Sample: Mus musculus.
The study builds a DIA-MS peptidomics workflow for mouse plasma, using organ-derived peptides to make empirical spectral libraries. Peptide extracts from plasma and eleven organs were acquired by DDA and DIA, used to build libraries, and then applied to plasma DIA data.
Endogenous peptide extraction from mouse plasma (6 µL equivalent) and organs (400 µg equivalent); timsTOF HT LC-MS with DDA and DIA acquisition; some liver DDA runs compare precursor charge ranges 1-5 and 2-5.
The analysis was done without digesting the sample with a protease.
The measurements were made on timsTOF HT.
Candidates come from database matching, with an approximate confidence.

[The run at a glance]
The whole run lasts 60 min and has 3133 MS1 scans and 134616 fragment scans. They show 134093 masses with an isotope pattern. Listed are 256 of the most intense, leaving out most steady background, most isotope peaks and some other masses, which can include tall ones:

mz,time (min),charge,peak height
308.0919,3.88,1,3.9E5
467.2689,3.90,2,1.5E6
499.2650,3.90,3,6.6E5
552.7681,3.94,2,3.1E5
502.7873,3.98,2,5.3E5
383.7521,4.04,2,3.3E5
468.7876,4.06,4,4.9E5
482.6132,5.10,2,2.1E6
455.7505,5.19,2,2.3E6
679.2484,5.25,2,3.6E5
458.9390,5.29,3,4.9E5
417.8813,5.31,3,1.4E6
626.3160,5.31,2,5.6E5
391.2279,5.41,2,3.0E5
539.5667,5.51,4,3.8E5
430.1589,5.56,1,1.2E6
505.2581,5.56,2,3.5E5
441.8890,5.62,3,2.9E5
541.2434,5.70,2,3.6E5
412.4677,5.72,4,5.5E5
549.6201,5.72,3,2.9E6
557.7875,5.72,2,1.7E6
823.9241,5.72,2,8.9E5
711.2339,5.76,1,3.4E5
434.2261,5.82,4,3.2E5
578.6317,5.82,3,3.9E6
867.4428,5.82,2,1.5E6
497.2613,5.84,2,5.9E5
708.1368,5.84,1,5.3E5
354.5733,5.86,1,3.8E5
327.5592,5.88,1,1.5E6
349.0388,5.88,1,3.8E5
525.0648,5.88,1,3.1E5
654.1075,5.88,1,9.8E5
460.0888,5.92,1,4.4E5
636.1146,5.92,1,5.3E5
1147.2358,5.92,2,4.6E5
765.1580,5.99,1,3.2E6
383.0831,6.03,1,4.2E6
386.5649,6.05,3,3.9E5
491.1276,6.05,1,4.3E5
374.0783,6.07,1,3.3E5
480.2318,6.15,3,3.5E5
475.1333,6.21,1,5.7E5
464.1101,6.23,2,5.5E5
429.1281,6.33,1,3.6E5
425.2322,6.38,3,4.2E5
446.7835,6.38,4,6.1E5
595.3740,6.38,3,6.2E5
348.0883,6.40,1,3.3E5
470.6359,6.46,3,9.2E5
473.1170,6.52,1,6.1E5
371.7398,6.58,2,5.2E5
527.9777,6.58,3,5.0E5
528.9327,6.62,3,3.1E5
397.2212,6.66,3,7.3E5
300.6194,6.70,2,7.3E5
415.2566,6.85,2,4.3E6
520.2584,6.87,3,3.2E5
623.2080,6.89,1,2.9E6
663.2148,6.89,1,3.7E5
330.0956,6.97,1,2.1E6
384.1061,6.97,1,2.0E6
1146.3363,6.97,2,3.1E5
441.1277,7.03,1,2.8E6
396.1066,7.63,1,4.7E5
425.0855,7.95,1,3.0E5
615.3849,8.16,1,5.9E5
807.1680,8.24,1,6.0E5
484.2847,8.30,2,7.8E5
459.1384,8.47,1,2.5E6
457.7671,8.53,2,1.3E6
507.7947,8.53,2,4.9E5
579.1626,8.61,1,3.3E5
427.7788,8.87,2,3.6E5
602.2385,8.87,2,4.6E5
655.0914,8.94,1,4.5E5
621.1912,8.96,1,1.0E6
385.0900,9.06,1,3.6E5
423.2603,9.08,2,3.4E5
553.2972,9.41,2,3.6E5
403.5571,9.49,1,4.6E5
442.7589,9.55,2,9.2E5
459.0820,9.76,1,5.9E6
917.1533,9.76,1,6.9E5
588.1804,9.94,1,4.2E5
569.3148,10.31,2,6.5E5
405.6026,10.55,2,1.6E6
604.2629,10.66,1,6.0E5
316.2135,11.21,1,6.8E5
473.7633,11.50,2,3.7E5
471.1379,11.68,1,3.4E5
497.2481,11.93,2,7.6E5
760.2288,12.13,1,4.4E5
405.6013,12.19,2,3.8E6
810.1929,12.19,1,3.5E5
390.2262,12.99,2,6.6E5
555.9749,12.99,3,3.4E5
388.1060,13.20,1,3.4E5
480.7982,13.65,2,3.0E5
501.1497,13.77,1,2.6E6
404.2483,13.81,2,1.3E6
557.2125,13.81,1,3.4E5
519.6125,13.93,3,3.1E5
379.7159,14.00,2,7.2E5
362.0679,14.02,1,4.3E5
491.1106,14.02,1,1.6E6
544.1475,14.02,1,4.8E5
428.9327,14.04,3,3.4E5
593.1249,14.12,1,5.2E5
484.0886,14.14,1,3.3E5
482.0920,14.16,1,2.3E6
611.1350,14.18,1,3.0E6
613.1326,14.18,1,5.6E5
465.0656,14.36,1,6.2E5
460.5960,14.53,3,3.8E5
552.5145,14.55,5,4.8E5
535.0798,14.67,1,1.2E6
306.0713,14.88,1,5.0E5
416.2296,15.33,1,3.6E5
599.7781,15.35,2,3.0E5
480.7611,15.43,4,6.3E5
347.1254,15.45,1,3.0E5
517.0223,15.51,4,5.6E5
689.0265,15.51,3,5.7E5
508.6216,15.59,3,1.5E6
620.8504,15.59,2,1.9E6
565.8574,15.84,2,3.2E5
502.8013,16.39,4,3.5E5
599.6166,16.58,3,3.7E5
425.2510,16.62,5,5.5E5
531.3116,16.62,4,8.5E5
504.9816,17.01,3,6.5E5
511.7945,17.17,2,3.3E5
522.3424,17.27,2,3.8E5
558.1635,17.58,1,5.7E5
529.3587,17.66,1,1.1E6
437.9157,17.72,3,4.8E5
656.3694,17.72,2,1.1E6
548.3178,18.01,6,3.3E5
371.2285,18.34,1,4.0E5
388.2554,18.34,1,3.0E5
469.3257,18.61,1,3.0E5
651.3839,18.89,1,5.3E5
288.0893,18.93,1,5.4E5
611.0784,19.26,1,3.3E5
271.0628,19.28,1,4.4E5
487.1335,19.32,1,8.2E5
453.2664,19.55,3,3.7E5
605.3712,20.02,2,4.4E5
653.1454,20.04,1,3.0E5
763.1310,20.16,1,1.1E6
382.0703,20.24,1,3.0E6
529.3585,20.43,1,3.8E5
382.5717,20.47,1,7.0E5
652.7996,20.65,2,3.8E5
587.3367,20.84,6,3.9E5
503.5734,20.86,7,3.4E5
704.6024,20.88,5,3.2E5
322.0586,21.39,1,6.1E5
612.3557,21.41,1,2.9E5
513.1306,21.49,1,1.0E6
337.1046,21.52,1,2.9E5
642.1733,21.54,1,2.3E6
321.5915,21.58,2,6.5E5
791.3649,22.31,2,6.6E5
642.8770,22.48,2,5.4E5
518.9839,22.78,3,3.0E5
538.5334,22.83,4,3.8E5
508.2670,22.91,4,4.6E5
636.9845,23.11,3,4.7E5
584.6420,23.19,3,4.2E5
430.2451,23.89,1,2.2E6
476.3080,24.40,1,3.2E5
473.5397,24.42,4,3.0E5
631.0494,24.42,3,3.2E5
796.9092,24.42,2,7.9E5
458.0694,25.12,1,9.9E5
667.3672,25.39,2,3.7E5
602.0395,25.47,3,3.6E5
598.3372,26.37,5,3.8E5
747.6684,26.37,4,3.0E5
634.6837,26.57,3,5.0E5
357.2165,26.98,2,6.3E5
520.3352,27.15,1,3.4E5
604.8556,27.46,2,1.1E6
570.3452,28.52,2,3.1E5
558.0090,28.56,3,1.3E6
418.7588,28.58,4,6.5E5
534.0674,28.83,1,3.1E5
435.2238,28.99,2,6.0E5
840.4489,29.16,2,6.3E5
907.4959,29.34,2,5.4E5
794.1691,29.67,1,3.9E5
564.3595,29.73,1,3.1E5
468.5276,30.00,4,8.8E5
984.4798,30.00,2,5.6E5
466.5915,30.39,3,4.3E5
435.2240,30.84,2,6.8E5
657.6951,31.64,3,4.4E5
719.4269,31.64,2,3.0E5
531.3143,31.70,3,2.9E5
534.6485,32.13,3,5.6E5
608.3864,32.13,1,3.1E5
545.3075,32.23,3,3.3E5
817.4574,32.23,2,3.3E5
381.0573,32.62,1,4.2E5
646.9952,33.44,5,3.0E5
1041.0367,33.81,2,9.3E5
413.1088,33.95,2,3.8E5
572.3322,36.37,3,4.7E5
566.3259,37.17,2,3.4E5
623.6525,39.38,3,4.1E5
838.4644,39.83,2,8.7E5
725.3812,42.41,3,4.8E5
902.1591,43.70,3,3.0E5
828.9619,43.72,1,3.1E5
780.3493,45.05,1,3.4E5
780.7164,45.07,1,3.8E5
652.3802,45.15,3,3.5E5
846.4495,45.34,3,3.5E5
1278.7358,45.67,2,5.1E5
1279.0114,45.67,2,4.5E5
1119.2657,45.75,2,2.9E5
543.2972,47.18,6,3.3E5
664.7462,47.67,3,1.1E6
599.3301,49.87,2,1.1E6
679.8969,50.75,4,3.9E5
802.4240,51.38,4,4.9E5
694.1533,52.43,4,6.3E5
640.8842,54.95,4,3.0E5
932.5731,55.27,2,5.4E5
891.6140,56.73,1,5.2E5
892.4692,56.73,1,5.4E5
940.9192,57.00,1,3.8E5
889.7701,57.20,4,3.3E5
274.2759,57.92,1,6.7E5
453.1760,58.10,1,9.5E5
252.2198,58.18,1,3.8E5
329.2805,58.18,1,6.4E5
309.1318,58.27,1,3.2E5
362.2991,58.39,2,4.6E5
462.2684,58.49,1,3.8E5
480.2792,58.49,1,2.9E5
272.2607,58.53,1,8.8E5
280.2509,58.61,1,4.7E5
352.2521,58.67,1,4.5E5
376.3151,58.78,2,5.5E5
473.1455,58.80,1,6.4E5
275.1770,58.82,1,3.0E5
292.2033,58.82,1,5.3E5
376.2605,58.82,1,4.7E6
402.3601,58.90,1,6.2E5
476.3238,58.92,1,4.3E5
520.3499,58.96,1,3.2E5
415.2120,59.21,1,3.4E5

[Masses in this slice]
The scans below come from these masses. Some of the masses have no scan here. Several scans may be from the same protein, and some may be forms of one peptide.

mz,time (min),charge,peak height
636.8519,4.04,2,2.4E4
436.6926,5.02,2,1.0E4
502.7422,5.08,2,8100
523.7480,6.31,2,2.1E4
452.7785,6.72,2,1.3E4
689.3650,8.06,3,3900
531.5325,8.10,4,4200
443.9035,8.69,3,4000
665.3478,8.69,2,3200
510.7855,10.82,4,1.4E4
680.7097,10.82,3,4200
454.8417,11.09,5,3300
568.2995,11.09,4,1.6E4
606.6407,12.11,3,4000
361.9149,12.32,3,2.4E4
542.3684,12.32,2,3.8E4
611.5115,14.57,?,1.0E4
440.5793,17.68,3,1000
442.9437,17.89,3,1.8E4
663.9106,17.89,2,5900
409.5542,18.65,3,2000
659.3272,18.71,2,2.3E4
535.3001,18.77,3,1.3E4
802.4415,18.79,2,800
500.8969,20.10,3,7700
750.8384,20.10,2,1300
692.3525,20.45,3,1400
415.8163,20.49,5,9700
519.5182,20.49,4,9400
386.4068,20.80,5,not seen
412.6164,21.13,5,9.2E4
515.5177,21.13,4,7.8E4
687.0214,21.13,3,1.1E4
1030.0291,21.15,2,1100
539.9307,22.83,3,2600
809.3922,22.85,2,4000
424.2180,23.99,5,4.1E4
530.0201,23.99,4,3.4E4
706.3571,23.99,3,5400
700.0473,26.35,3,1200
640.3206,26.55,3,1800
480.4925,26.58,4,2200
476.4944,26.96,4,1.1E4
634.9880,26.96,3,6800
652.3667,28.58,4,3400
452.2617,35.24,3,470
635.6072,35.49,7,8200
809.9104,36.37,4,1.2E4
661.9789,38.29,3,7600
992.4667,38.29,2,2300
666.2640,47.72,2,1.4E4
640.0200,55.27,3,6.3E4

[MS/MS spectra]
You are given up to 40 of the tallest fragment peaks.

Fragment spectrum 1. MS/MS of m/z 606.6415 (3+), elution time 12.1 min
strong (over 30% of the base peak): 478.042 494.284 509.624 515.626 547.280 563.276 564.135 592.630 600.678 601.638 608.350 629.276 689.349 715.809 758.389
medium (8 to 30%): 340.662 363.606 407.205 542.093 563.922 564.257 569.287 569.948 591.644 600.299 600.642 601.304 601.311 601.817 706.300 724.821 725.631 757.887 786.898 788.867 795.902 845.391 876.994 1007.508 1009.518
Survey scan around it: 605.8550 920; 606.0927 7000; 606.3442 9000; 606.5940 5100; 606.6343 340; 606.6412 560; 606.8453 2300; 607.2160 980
Peptide: KLKETEYDVRDHGDL [90%]
Matched peaks: 600.642 [precursor-18^3]; 689.349 [b11^2]; 715.809 [y12-18^2]; 724.821 [y12^2]; 757.887 [b12^2]; 758.389 [b12^2 isotope]; 788.867 [y13^2]; 1007.508 [b8]

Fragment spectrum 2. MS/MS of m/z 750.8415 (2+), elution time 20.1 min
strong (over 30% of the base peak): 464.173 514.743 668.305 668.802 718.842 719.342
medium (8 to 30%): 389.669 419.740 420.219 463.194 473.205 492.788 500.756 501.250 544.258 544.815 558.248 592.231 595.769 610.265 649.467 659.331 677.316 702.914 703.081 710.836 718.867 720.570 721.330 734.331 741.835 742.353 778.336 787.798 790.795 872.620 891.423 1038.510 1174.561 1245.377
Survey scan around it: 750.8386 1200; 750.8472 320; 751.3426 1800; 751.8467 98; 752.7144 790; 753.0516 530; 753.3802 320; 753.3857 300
Peptide: (ac)-M(ox)HHQSVLHSGYF [99%]
Matched peaks: 389.669 [b6^2]; 464.173 [b3]; 473.205 [y4]; 514.743 [b8^2]; 558.248 [b9^2]; 592.231 [b4]; 610.265 [y5]; 668.305 [b11^2]; 718.842 [precursor-64^2]; 719.342 [precursor-64^2 isotope]; 741.835 [precursor-18^2]; 778.336 [b6]; 891.423 [b7]; 1174.561 [y10]

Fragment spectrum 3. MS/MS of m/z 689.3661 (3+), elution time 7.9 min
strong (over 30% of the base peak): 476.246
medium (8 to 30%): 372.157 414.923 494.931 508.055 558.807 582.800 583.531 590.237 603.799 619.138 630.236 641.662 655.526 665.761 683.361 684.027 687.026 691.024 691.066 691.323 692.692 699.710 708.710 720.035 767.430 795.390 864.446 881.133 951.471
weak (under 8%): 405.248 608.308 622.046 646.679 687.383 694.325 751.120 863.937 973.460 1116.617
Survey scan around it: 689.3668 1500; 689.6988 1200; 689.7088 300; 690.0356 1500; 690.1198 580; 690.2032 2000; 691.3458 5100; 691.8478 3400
Peptide: TQREGNHKPGTDYLKPPK [60%]
Matched peaks: 405.248 [internal YLK]; 476.246 [b8^2]; 603.799 [b11^2]; 683.361 [precursor-18^3]; 951.471 [b8]

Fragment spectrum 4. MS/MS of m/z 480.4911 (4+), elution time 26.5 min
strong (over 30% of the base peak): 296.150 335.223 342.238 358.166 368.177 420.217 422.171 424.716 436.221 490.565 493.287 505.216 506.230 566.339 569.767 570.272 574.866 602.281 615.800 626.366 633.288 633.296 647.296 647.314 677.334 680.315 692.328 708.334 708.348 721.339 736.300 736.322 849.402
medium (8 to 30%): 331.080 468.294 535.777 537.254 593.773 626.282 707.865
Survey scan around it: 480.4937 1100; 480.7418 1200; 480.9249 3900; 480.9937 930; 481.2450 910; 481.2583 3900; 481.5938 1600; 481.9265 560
Peptide: M(ox)HHQSVLHSGYFHPLL [90%]
Matched peaks: 342.238 [y3]; 358.166 [b3-64]; 535.777 [y9^2]; 537.254 [b9^2]; 626.366 [y5]; 647.296 [b11^2]; 736.322 [b6]; 849.402 [b7]

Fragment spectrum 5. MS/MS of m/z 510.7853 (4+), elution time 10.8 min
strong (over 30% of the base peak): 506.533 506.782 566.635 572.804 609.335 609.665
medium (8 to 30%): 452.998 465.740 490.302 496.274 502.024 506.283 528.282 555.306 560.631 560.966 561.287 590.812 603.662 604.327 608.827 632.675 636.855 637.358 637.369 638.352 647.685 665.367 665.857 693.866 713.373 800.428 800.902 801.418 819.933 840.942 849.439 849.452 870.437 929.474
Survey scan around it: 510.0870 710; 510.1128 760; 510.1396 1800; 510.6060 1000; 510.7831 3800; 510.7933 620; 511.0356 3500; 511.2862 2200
Peptide: TIKPDVNKSKEYFSKQK [99%]
Matched peaks: 490.302 [y4]; 506.283 [precursor-18^4]; 506.533 [precursor-17^4]; 506.782 [precursor-17^4 isotope]; 555.306 [b5]; 566.635 [y14^3]; 572.804 [y9^2]; 609.335 [y15^3]; 609.665 [y15^3 isotope]; 636.855 [y10^2]; 637.358 [b6-17]; 637.369 [y5]; 693.866 [y11^2]; 800.428 [y6]; 840.942 [y14-17^2]; 849.452 [y14^2]; 929.474 [y7]

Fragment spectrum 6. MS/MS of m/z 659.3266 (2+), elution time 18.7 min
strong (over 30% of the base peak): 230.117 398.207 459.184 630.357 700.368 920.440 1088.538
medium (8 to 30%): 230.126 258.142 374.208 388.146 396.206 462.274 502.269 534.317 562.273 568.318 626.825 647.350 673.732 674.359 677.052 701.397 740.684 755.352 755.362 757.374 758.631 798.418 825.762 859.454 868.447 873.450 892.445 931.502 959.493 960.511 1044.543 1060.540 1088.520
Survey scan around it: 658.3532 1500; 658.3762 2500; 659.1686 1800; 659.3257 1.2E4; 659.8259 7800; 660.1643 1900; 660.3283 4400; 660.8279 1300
Peptide: (ac)-SSGNAKIGYPAPN [99%]
Matched peaks: 230.117 [y2]; 388.146 [b4]; 398.207 [y4]; 459.184 [b5]; 462.274 [internal KIGY]; 700.368 [b7]; 757.374 [b8]; 859.454 [y8]; 920.440 [b9]; 1044.543 [y10]; 1060.540 [a11]; 1088.538 [b11]

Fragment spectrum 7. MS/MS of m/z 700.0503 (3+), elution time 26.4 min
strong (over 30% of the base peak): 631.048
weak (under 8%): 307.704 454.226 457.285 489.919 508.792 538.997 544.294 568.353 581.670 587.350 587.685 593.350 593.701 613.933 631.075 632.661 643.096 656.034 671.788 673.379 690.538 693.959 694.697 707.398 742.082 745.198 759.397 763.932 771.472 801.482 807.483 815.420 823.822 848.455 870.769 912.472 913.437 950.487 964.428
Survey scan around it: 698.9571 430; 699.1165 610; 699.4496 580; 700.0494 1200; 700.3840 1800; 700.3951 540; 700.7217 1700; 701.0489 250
Peptide: KANEELAGVVAEVQKNGRVS [60%]
Matched peaks: 544.294 [y10^2]; 707.398 [y14^2]; 763.932 [y15^2]; 912.472 [b9]

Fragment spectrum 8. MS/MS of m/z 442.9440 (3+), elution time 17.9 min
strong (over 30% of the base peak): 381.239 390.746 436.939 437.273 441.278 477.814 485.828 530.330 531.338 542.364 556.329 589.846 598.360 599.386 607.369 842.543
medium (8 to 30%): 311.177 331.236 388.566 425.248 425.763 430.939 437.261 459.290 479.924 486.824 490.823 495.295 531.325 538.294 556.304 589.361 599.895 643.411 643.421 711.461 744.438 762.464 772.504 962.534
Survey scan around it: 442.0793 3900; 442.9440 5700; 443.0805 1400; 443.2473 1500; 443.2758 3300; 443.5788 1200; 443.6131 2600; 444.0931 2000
Peptide: ENLKAKLAQAKL [99%]
Matched peaks: 331.236 [y3]; 425.763 [b8-18^2]; 436.939 [precursor-18^3]; 437.261 [precursor-17^3]; 437.273 [precursor-18^3 isotope]; 441.278 [y4-18]; 459.290 [y4]; 485.828 [y9^2]; 530.330 [y5]; 538.294 [b5-18]; 542.364 [y10^2]; 556.304 [b5]; 589.361 [b11-18^2]; 589.846 [b11-17^2]; 598.360 [b11^2]; 599.386 [y11^2]; 643.411 [y6]; 842.543 [y8]

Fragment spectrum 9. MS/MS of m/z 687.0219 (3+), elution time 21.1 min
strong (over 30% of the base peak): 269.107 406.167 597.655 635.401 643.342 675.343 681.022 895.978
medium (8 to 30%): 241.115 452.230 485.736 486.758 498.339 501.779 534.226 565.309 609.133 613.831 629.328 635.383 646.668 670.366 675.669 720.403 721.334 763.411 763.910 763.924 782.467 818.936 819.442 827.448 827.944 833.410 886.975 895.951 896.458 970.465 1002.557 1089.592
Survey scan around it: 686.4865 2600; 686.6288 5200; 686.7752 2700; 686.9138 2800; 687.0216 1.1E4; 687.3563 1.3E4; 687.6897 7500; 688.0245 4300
Peptide: MHHQSVLHSGYFHPLLR [99%]
Matched peaks: 241.115 [a2]; 269.107 [b2]; 406.167 [b3]; 485.736 [b8^2]; 498.339 [y4]; 501.779 [y8^2]; 534.226 [b4]; 597.655 [y15^3]; 613.831 [y10^2]; 635.401 [y5]; 643.342 [y16^3]; 670.366 [y11^2]; 681.022 [precursor-18^3]; 763.411 [y13^2]; 763.910 [y13^2 isotope]; 782.467 [y6]; 818.936 [y14-17^2]; 819.442 [y14-17^2 isotope]; 827.448 [y14^2]; 827.944 [y14^2 isotope]; 833.410 [b7]; 886.975 [y15-18^2]; 895.978 [y15^2]; 970.465 [b8]; 1002.557 [y8]; 1089.592 [y9]

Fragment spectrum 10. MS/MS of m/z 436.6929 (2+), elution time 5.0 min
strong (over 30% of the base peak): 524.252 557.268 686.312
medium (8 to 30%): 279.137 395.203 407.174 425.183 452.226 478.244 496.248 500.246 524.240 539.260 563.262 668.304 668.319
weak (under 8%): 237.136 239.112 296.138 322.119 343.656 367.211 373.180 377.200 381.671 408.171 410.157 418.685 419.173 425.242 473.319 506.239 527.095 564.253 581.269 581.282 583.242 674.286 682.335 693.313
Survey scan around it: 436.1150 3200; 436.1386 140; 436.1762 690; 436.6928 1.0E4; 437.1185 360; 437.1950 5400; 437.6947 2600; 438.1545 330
Peptide: GEEGTHVGS [85%]
Matched peaks: 237.136 [internal HV]; 239.112 [internal TH]; 279.137 [y6^2]; 343.656 [y7^2]; 395.203 [internal GTHV]; 500.246 [y5]; 539.260 [y6-18]; 557.268 [y6]; 668.304 [y7-18]; 686.312 [y7]

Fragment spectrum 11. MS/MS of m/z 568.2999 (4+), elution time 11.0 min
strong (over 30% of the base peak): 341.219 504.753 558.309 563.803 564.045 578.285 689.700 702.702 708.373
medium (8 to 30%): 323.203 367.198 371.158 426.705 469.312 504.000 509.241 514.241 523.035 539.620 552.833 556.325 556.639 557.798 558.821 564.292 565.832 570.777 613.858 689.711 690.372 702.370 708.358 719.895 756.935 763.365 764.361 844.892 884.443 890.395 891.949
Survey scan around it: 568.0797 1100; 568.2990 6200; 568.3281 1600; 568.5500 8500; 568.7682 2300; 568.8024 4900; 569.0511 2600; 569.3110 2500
Peptide: FGTQREGNHKPGTDYLKPPK [90%]
Matched peaks: 341.219 [y3]; 371.158 [internal PGTD]; 469.312 [y4]; 509.241 [b14^3]; 514.241 [b9^2]; 558.309 [y10^2]; 563.803 [precursor-18^4]; 564.045 [precursor-17^4]; 564.292 [precursor-17^4 isotope]; 578.285 [b10^2]; 708.373 [y19^3]; 763.365 [b14^2]; 844.892 [b15^2]; 890.395 [b8]

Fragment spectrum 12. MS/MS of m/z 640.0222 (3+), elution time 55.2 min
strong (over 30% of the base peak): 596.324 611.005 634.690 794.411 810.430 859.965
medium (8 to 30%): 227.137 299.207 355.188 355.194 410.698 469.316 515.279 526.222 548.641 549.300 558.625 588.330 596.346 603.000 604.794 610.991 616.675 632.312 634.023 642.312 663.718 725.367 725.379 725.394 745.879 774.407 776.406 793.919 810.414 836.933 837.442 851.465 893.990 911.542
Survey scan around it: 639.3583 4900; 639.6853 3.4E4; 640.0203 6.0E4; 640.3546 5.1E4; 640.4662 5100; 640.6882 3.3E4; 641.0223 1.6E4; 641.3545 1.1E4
Peptide: IDMFARPSVGLIANTSLI [30%]
Matched peaks: 634.023 [precursor-18^3]; 793.919 [b15^2]; 837.442 [b16^2]; 893.990 [b17^2]

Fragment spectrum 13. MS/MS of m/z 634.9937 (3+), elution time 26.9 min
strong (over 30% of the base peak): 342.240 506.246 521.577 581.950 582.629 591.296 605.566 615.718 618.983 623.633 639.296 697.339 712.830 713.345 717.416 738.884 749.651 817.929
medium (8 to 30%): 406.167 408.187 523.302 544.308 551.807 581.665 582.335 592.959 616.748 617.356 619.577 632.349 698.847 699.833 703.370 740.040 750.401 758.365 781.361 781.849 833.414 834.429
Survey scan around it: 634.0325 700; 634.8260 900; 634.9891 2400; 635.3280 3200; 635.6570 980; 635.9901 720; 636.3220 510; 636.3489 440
Relative to scan 4, this peptide measures about 15.98 Da lighter. Recurring here: that scan's y3. Shifted by that mass, divided by the ion's charge: that scan's b7 to 833.414, b11^2 to 639.296.
Peptide: MHHQSVLHSGYFHPLL [90%]
Matched peaks: 342.240 [y3]; 406.167 [b3]; 639.296 [b11^2]; 712.830 [b12^2]; 781.361 [b13^2]; 817.929 [y14^2]; 833.414 [b7]

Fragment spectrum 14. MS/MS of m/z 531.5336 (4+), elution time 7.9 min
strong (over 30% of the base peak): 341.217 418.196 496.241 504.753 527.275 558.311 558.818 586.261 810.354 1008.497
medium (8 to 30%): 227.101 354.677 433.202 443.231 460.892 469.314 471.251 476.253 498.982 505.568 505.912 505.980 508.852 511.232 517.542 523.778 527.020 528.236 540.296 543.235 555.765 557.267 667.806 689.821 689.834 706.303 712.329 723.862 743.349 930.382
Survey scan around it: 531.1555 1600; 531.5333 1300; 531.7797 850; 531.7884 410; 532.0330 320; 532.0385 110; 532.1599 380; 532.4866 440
Compared with scan 11, this peptide measures about 147.07 Da lighter. The peaks in common include that scan's y3, y4 and y10^2. Shifted by that mass, divided by the ion's charge: that scan's b10^2 to 504.753 (b9^2 here), b14^2 to 689.821 (b13^2 here).
Peptide: GTQREGNHKPGTDYLKPPK [90%]
Matched peaks: 341.217 [y3]; 443.231 [b4]; 469.314 [y4]; 496.241 [b9-17^2]; 504.753 [b9^2]; 527.020 [precursor-18^4]; 527.275 [precursor-17^4]; 558.311 [y10^2]; 558.818 [y10^2 isotope]; 689.821 [b13^2]; 743.349 [b7]; 1008.497 [b9]

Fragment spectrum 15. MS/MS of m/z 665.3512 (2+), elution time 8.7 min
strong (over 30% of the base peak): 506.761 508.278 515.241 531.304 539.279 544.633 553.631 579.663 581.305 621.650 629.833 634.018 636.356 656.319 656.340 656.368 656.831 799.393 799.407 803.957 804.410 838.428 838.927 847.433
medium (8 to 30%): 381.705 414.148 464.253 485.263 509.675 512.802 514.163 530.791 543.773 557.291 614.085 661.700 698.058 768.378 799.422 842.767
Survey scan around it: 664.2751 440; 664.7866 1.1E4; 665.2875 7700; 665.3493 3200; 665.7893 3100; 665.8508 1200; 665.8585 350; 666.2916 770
Peptide: APFSKGQPRGGVE [90%]
Matched peaks: 464.253 [y9^2]; 485.263 [b9^2]; 581.305 [y11^2]; 629.833 [y12^2]; 656.340 [precursor-18^2]; 656.831 [precursor-17^2]; 799.407 [y8]

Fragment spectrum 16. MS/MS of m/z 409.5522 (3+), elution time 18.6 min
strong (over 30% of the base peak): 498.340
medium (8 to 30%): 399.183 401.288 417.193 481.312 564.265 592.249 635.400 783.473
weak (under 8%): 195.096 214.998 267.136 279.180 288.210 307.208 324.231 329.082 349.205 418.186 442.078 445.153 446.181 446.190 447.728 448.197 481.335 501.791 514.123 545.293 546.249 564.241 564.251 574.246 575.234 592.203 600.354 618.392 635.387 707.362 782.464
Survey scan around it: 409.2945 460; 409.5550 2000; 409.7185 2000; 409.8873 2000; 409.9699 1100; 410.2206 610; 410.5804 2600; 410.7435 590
Against scan 9, the neutral mass is about 832.41 Da lighter. Shared peaks include scan 9's y4, y5 and y6.
Peptide: HSGYFHPLLR [99%]
Matched peaks: 401.288 [y3]; 448.197 [internal YFH]; 481.312 [y4-17]; 498.340 [y4]; 545.293 [y9^2]; 574.246 [b5-18]; 592.249 [b5]; 635.400 [y5]; 782.464 [y6]

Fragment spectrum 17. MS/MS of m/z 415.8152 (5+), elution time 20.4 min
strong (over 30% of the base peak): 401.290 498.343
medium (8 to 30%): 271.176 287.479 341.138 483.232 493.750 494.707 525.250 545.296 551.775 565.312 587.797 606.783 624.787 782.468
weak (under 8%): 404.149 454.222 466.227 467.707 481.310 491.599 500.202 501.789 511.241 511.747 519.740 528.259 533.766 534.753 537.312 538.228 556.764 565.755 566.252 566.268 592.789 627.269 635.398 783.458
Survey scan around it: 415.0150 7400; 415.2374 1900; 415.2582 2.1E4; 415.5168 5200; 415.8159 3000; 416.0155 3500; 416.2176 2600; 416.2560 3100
Compared with scan 9, the neutral mass is about 16.00 Da heavier. The peaks in common include scan 9's y4, y5, y6 and y8^2.
Peptide: M(ox)HHQSVLHSGYFHPLLR [90%]
Matched peaks: 271.176 [y2-17]; 401.290 [y3]; 404.149 [b3-18]; 481.310 [y4-17]; 498.343 [y4]; 501.789 [y8^2]; 545.296 [y9^2]; 556.764 [b10-18^2]; 565.755 [b10^2]; 566.252 [b10^2 isotope]; 635.398 [y5]; 782.468 [y6]

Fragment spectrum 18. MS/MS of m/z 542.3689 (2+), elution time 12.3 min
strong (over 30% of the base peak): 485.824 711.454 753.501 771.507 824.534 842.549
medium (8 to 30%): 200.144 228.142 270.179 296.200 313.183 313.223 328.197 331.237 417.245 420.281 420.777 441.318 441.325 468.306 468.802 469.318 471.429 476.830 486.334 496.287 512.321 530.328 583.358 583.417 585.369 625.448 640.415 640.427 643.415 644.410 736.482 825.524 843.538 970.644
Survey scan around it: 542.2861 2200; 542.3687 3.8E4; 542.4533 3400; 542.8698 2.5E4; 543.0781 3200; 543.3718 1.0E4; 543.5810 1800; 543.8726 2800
Compared with scan 8, the neutral mass is about 243.09 Da lighter. Recurring here: that scan's y3, y5, y6, y8 and y9^2. Shifted by that mass: scan 8's b5 to 313.223 (b3 here).
Peptide: LKAKLAQAKL [99%]
Matched peaks: 296.200 [b3-17]; 313.223 [b3]; 328.197 [internal QAK]; 331.237 [y3]; 441.318 [b4]; 468.306 [b9-17^2]; 485.824 [y9^2]; 530.328 [y5]; 625.448 [b6]; 643.415 [y6]; 736.482 [b7-17]; 753.501 [b7]; 771.507 [y7]; 824.534 [b8]; 825.524 [y8-17]; 842.549 [y8]; 970.644 [y9]

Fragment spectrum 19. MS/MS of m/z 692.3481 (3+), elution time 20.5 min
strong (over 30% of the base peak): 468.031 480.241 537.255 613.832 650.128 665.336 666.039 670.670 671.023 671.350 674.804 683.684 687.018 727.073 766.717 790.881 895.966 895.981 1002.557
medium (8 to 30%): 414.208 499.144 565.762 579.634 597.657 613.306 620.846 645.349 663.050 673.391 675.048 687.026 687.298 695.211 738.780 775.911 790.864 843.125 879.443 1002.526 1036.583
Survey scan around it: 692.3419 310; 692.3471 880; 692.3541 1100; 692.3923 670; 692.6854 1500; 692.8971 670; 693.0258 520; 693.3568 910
Against scan 9, this peptide measures about 15.98 Da heavier. Recurring here: scan 9's y8, y10^2, y15^2 and y15^3.
Peptide: M(ox)HHQSVLHSGYFHPLLR [90%]
Matched peaks: 537.255 [b9^2]; 565.762 [b10^2]; 597.657 [y15^3]; 613.832 [y10^2]; 671.023 [precursor-64^3]; 895.981 [y15^2]; 1002.557 [y8]

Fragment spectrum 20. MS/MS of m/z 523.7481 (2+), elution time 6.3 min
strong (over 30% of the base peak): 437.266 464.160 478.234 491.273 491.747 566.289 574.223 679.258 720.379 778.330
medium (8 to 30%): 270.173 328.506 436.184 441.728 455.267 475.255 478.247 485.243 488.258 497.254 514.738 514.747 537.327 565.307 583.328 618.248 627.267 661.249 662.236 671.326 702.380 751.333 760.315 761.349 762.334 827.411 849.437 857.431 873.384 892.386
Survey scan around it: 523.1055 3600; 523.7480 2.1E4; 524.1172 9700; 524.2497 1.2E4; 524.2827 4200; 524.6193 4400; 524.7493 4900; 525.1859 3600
Peptide: (ac)-M(ox)HHQSVLH [99%]
Matched peaks: 436.184 [a3]; 455.267 [y4]; 491.747 [precursor-64^2]; 514.738 [precursor-18^2]; 565.307 [y5-18]; 566.289 [y5-17]; 574.223 [b4-18]; 583.328 [y5]; 661.249 [b5-18]; 662.236 [b5-17]; 679.258 [b5]; 702.380 [y6-18]; 720.379 [y6]; 760.315 [b6-18]; 778.330 [b6]; 827.411 [b7-64]; 857.431 [y7]

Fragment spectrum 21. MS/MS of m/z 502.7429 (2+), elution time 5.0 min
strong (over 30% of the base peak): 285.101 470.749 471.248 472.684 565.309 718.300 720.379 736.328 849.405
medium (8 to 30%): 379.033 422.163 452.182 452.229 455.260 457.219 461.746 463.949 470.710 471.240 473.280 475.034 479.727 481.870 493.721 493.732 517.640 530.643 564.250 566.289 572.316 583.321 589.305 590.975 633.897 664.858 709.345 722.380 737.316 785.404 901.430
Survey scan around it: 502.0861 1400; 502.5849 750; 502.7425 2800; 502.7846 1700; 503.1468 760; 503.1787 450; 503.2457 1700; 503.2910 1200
Relative to scan 20, the neutral mass is about 42.01 Da lighter. Recurring here: that scan's y4, y5 and y6. Shifted by that mass: that scan's b6 to 736.328.
Peptide: M(ox)HHQSVLH [99%]
Matched peaks: 285.101 [b2]; 422.163 [b3]; 452.229 [internal HQSV]; 455.260 [y4]; 493.732 [precursor-18^2]; 565.309 [y5-18]; 566.289 [y5-17]; 583.321 [y5]; 718.300 [b6-18]; 720.379 [y6]; 736.328 [b6]; 785.404 [b7-64]; 849.405 [b7]

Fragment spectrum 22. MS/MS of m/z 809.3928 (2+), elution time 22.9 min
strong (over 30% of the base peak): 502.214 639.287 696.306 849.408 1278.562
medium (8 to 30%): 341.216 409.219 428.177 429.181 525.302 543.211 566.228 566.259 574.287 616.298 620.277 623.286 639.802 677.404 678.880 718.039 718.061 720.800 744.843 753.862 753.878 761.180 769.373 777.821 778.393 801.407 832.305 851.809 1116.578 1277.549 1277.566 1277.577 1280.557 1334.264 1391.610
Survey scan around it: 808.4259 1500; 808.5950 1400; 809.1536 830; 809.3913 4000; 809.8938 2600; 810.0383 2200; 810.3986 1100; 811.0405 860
Peptide: IINPSEDPHLPQEE [90%]
Matched peaks: 341.216 [b3]; 428.177 [internal NPSE]; 502.214 [y4]; 525.302 [b5]; 639.287 [y11^2]; 696.306 [y12^2]; 769.373 [b7]; 849.408 [y7]; 1116.578 [b10]; 1277.566 [y11]; 1278.562 [y11 isotope]; 1391.610 [y12]

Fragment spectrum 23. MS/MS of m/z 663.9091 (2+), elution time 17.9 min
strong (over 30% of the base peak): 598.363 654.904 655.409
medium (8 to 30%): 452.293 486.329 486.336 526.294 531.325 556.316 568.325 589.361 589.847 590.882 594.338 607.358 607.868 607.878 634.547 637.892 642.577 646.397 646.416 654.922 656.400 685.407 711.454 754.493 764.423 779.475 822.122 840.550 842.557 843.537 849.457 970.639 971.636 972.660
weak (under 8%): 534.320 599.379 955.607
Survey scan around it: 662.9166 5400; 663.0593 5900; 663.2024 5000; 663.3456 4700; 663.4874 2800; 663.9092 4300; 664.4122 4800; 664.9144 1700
The same neutral mass as scan 8, at another charge and at about the same time. The peaks in common include that scan's b5, b11^2, y8 and y11^2.
Peptide: ENLKAKLAQAKL [99%]
Matched peaks: 534.320 [b10^2]; 556.316 [b5]; 589.361 [b11-18^2]; 589.847 [b11-17^2]; 590.882 [y11-17^2]; 598.363 [b11^2]; 599.379 [y11^2]; 654.904 [precursor-18^2]; 655.409 [precursor-17^2]; 754.493 [y7-17]; 779.475 [b7-18]; 842.557 [y8]; 970.639 [y9]

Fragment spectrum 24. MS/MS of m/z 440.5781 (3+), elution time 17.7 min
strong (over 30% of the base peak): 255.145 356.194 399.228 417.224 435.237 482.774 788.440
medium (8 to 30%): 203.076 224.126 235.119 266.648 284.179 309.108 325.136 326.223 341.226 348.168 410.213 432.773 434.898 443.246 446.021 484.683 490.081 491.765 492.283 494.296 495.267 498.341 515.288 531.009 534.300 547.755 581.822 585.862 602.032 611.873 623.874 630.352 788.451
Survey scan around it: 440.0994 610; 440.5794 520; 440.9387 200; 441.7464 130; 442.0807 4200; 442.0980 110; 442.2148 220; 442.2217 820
Peptide: HPSLPPVVHTVH [90%]
Matched peaks: 235.119 [b2]; 255.145 [y2]; 266.648 [b5^2]; 356.194 [y3]; 417.224 [b4-18]; 434.898 [precursor-17^3]; 435.237 [b4]; 443.246 [y8^2]; 482.774 [b9^2]; 492.283 [internal PSLPP]; 534.300 [y10-18^2]; 788.440 [y7]

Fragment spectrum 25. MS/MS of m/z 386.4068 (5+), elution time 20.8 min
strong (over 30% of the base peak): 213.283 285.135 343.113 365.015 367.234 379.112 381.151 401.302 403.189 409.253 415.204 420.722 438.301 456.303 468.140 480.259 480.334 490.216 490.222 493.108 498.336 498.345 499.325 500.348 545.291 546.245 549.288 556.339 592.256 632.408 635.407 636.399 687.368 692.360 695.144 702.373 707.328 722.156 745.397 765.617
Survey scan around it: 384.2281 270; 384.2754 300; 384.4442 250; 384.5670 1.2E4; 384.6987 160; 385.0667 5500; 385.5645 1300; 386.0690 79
Relative to scan 9, the neutral mass is about 131.05 Da lighter. Recurring here: scan 9's y4 and y5. Moved by the same mass: that scan's b4 to 403.189 (b3 here), b7 to 702.373 (b6 here).
Peptide: HHQSVLHSGYFHPLLR [90%]
Matched peaks: 403.189 [b3]; 480.334 [y4-18]; 490.216 [b4]; 498.336 [y4]; 545.291 [y9^2]; 635.407 [y5]; 702.373 [b6]; 707.328 [b12-17^2]

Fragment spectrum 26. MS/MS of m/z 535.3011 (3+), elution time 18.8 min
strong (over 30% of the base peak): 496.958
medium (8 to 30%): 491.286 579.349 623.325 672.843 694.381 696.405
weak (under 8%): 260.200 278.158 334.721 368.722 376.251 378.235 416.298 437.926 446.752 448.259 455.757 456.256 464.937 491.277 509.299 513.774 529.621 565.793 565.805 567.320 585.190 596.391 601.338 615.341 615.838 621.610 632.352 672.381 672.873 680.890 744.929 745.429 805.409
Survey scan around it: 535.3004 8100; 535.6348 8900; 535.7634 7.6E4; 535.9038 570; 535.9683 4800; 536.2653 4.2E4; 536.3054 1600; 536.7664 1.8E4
Peptide: DPKRTIAQDYGVLK [99%]
Matched peaks: 260.200 [y2]; 446.752 [b8-18^2]; 455.757 [b8^2]; 496.958 [y13^3]; 529.621 [precursor-17^3]; 579.349 [y5]; 596.391 [internal PKRTI]; 623.325 [b11^2]; 632.352 [y11^2]; 672.843 [b12^2]; 694.381 [y6]; 696.405 [y12^2]; 744.929 [y13^2]; 745.429 [y13^2 isotope]; 805.409 [y7-17]

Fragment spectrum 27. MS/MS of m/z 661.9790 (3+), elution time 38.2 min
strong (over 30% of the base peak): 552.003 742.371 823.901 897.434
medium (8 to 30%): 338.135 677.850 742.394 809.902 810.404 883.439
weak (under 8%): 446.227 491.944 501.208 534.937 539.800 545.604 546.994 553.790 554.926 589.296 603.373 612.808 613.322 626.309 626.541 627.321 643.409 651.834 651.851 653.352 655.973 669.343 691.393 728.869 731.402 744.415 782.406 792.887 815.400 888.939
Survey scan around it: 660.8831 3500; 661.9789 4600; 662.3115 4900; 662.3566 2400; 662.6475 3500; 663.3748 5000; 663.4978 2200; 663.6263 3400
Peptide: (pyro)-QFRKTHPDIFTEYFGD [90%]
Matched peaks: 338.135 [y3]; 553.790 [b9^2]; 627.321 [b10^2]; 655.973 [precursor-18^3]; 677.850 [b11^2]; 742.371 [b12^2]; 823.901 [b13^2]; 897.434 [b14^2]

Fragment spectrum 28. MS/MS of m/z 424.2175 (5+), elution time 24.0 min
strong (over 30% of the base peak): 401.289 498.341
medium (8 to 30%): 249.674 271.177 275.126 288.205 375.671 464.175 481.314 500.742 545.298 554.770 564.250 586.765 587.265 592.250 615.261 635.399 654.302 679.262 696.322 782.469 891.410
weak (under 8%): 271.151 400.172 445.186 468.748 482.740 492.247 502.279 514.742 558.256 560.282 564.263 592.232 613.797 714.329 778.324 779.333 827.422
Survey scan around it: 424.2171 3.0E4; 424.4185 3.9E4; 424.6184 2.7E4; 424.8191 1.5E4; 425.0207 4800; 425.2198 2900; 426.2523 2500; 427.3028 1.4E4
Compared with scan 17, this peptide measures about 42.01 Da heavier. The peaks in common include scan 17's y3, y4, y5, y6 and y9^2. Moved by the same mass, divided by the ion's charge: scan 17's b10^2 to 586.765.
Peptide: (ac)-M(ox)HHQSVLHSGYFHPLLR [98%]
Matched peaks: 249.674 [y4^2]; 271.177 [y2-17]; 275.126 [internal HH]; 288.205 [y2]; 400.172 [b3-64]; 401.289 [y3]; 445.186 [internal HSGY]; 464.175 [b3]; 481.314 [y4-17]; 498.341 [y4]; 514.742 [b8^2]; 545.298 [y9^2]; 558.256 [b9^2]; 586.765 [b10^2]; 587.265 [b10^2 isotope]; 592.232 [b4]; 615.261 [b5-64]; 635.399 [y5]; 679.262 [b5]; 714.329 [b6-64]; 778.324 [b6]; 782.469 [y6]; 827.422 [b7-64]; 891.410 [b7]

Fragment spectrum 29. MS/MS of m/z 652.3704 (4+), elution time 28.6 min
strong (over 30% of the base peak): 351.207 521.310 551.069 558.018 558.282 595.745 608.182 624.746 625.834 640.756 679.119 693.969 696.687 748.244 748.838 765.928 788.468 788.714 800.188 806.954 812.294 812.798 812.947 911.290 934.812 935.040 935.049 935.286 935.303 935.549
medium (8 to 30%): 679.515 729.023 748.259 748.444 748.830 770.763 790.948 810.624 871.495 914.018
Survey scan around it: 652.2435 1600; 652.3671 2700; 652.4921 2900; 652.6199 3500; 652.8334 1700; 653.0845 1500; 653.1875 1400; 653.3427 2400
Peptide: no reliable match

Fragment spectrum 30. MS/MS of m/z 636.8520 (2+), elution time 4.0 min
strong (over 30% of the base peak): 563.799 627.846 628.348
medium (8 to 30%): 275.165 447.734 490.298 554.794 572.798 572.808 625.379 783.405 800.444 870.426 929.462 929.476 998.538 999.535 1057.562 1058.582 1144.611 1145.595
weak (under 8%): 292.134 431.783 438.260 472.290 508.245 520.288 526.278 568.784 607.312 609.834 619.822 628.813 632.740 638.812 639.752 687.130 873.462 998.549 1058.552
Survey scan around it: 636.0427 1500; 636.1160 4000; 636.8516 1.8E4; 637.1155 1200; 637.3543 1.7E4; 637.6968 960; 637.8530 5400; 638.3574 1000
Against scan 5, this peptide measures about 767.42 Da lighter. The peaks in common include that scan's y4, y6, y7 and y9^2.
Peptide: KSKEYFSKQK [99%]
Matched peaks: 472.290 [y4-18]; 490.298 [y4]; 508.245 [internal SKEY]; 520.288 [y8-18^2]; 554.794 [b9-18^2]; 563.799 [b9^2]; 572.808 [y9^2]; 627.846 [precursor-18^2]; 628.348 [precursor-17^2]; 783.405 [b6]; 800.444 [y6]; 870.426 [b7]; 929.476 [y7]; 998.538 [b8]; 999.535 [b8 isotope]; 1057.562 [y8]; 1144.611 [y9]

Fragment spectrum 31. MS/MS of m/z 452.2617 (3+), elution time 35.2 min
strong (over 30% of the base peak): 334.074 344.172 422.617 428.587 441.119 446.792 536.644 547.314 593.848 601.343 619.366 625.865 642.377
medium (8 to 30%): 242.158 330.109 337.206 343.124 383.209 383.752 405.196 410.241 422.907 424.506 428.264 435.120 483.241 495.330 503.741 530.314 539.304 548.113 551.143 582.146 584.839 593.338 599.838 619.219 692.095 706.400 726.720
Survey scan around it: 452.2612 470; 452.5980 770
Peptide: APQLLKWLKEE [90%]
Matched peaks: 344.172 [y5-17^2]; 405.196 [y3]; 410.241 [b4]; 428.264 [internal LKW]; 584.839 [y9-18^2]; 593.848 [y9^2]; 642.377 [y10^2]

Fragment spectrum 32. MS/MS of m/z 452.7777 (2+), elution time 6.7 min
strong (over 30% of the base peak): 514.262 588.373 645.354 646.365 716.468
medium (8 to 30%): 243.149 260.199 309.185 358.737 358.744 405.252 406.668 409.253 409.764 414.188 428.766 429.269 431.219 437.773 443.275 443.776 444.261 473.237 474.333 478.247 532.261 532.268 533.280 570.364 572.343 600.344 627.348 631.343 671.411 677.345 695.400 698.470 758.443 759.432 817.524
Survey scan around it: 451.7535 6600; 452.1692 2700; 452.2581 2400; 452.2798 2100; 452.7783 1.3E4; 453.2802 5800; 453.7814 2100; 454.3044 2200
Peptide: STKNTILK [99%]
Matched peaks: 260.199 [y2]; 358.737 [y6^2]; 409.253 [y7^2]; 431.219 [b4]; 443.776 [precursor-18^2]; 444.261 [precursor-17^2]; 474.333 [y4]; 514.262 [b5-18]; 532.268 [b5]; 570.364 [y5-18]; 588.373 [y5]; 627.348 [b6-18]; 645.354 [b6]; 698.470 [y6-18]; 716.468 [y6]; 758.443 [b7]; 817.524 [y7]

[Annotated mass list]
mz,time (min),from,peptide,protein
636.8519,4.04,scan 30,KSKEYFSKQK,Prdx1
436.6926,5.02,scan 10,GEEGTHVGS,Bckdha
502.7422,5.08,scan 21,M(ox)HHQSVLH,Alad
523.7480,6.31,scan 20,(ac)-M(ox)HHQSVLH,Alad
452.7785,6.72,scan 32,STKNTILK,Idh1 (or a close relative)
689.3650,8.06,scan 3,TQREGNHKPGTDYLKPPK (uncertain),"Arg1, if the peptide is right"
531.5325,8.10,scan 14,GTQREGNHKPGTDYLKPPK,Arg1
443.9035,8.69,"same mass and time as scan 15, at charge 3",APFSKGQPRGGVE,Arg1
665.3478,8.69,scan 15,APFSKGQPRGGVE,Arg1
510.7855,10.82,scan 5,TIKPDVNKSKEYFSKQK,Prdx1
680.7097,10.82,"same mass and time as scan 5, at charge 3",TIKPDVNKSKEYFSKQK,Prdx1
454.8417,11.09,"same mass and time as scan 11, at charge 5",FGTQREGNHKPGTDYLKPPK,Arg1
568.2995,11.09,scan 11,FGTQREGNHKPGTDYLKPPK,Arg1
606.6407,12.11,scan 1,KLKETEYDVRDHGDL,Arg1
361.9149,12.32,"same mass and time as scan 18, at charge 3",LKAKLAQAKL,Idh1
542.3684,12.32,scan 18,LKAKLAQAKL,Idh1
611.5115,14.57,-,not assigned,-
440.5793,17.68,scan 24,HPSLPPVVHTVH,Ces1
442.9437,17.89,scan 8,ENLKAKLAQAKL,Idh1
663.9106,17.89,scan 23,ENLKAKLAQAKL,Idh1
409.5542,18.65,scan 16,HSGYFHPLLR,Alad
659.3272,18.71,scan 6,(ac)-SSGNAKIGYPAPN,Prdx1
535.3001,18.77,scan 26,DPKRTIAQDYGVLK,Prdx1
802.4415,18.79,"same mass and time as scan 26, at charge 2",DPKRTIAQDYGVLK,Prdx1
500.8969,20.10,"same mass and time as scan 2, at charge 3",(ac)-M(ox)HHQSVLHSGYF,Alad
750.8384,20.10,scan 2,(ac)-M(ox)HHQSVLHSGYF,Alad
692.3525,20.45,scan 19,M(ox)HHQSVLHSGYFHPLLR,Alad
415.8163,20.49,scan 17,M(ox)HHQSVLHSGYFHPLLR,Alad
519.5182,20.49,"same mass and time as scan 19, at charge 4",M(ox)HHQSVLHSGYFHPLLR,Alad
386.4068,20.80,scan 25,HHQSVLHSGYFHPLLR,Alad
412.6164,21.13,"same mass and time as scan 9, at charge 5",MHHQSVLHSGYFHPLLR,Alad
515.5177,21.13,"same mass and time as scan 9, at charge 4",MHHQSVLHSGYFHPLLR,Alad
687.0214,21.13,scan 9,MHHQSVLHSGYFHPLLR,Alad
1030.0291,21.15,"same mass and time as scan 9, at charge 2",MHHQSVLHSGYFHPLLR,Alad
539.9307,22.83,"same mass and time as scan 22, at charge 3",IINPSEDPHLPQEE,Bckdha
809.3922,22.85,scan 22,IINPSEDPHLPQEE,Bckdha
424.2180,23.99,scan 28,(ac)-M(ox)HHQSVLHSGYFHPLLR,Alad
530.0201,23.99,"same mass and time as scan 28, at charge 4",(ac)-M(ox)HHQSVLHSGYFHPLLR,Alad
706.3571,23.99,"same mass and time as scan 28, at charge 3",(ac)-M(ox)HHQSVLHSGYFHPLLR,Alad
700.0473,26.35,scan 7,KANEELAGVVAEVQKNGRVS (uncertain),"Arg1, if the peptide is right"
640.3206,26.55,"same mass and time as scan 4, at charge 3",M(ox)HHQSVLHSGYFHPLL,Alad
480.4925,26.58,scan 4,M(ox)HHQSVLHSGYFHPLL,Alad
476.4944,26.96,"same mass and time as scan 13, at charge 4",MHHQSVLHSGYFHPLL,Alad
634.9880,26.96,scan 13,MHHQSVLHSGYFHPLL,Alad
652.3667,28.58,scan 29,not assigned,-
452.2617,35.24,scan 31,APQLLKWLKEE,Alad
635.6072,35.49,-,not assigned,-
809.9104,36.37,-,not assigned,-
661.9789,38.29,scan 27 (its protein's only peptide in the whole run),(pyro)-QFRKTHPDIFTEYFGD,Depdc7 (rests on one peptide)
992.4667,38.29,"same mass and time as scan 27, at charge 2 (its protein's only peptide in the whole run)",(pyro)-QFRKTHPDIFTEYFGD,Depdc7 (rests on one peptide)
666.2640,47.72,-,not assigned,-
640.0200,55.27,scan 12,IDMFARPSVGLIANTSLI (only a guess),-

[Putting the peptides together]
- Scans 1, 11, 14 and 15: 4 peptides of Arginase-1 (Arg1, Q61176). These scans cover residues 13-25, 39-53 and 304-323 of its 323 residues. Scans 3 and 7 may belong here too.
- Scans 2, 4, 9, 13, 16, 17, 19, 20, 21, 25, 28 and 31: 7 peptides of Delta-aminolevulinic acid dehydratase (Alad, P10518). These scans cover residues 1-17 and 320-330 of its 330 residues.
- Scans 5, 6, 26 and 30: 4 peptides of Peroxiredoxin-1 (Prdx1, P35700). These scans cover residues 2-14, 107-120 and 183-199 of its 199 residues.
- Scans 8, 18, 23 and 32: 3 peptides of Isocitrate dehydrogenase [NADP] cytoplasmic (Idh1, O88844). These scans cover residues 210-217 and 403-414 of its 414 residues. 1 of the peptides could also come from a close relative.
- Scans 10 and 22: 2 peptides of 2-oxoisovalerate dehydrogenase subunit alpha, mitochondrial (Bckdha, P50136). These scans cover residues 85-98 and 133-141 of its 442 residues.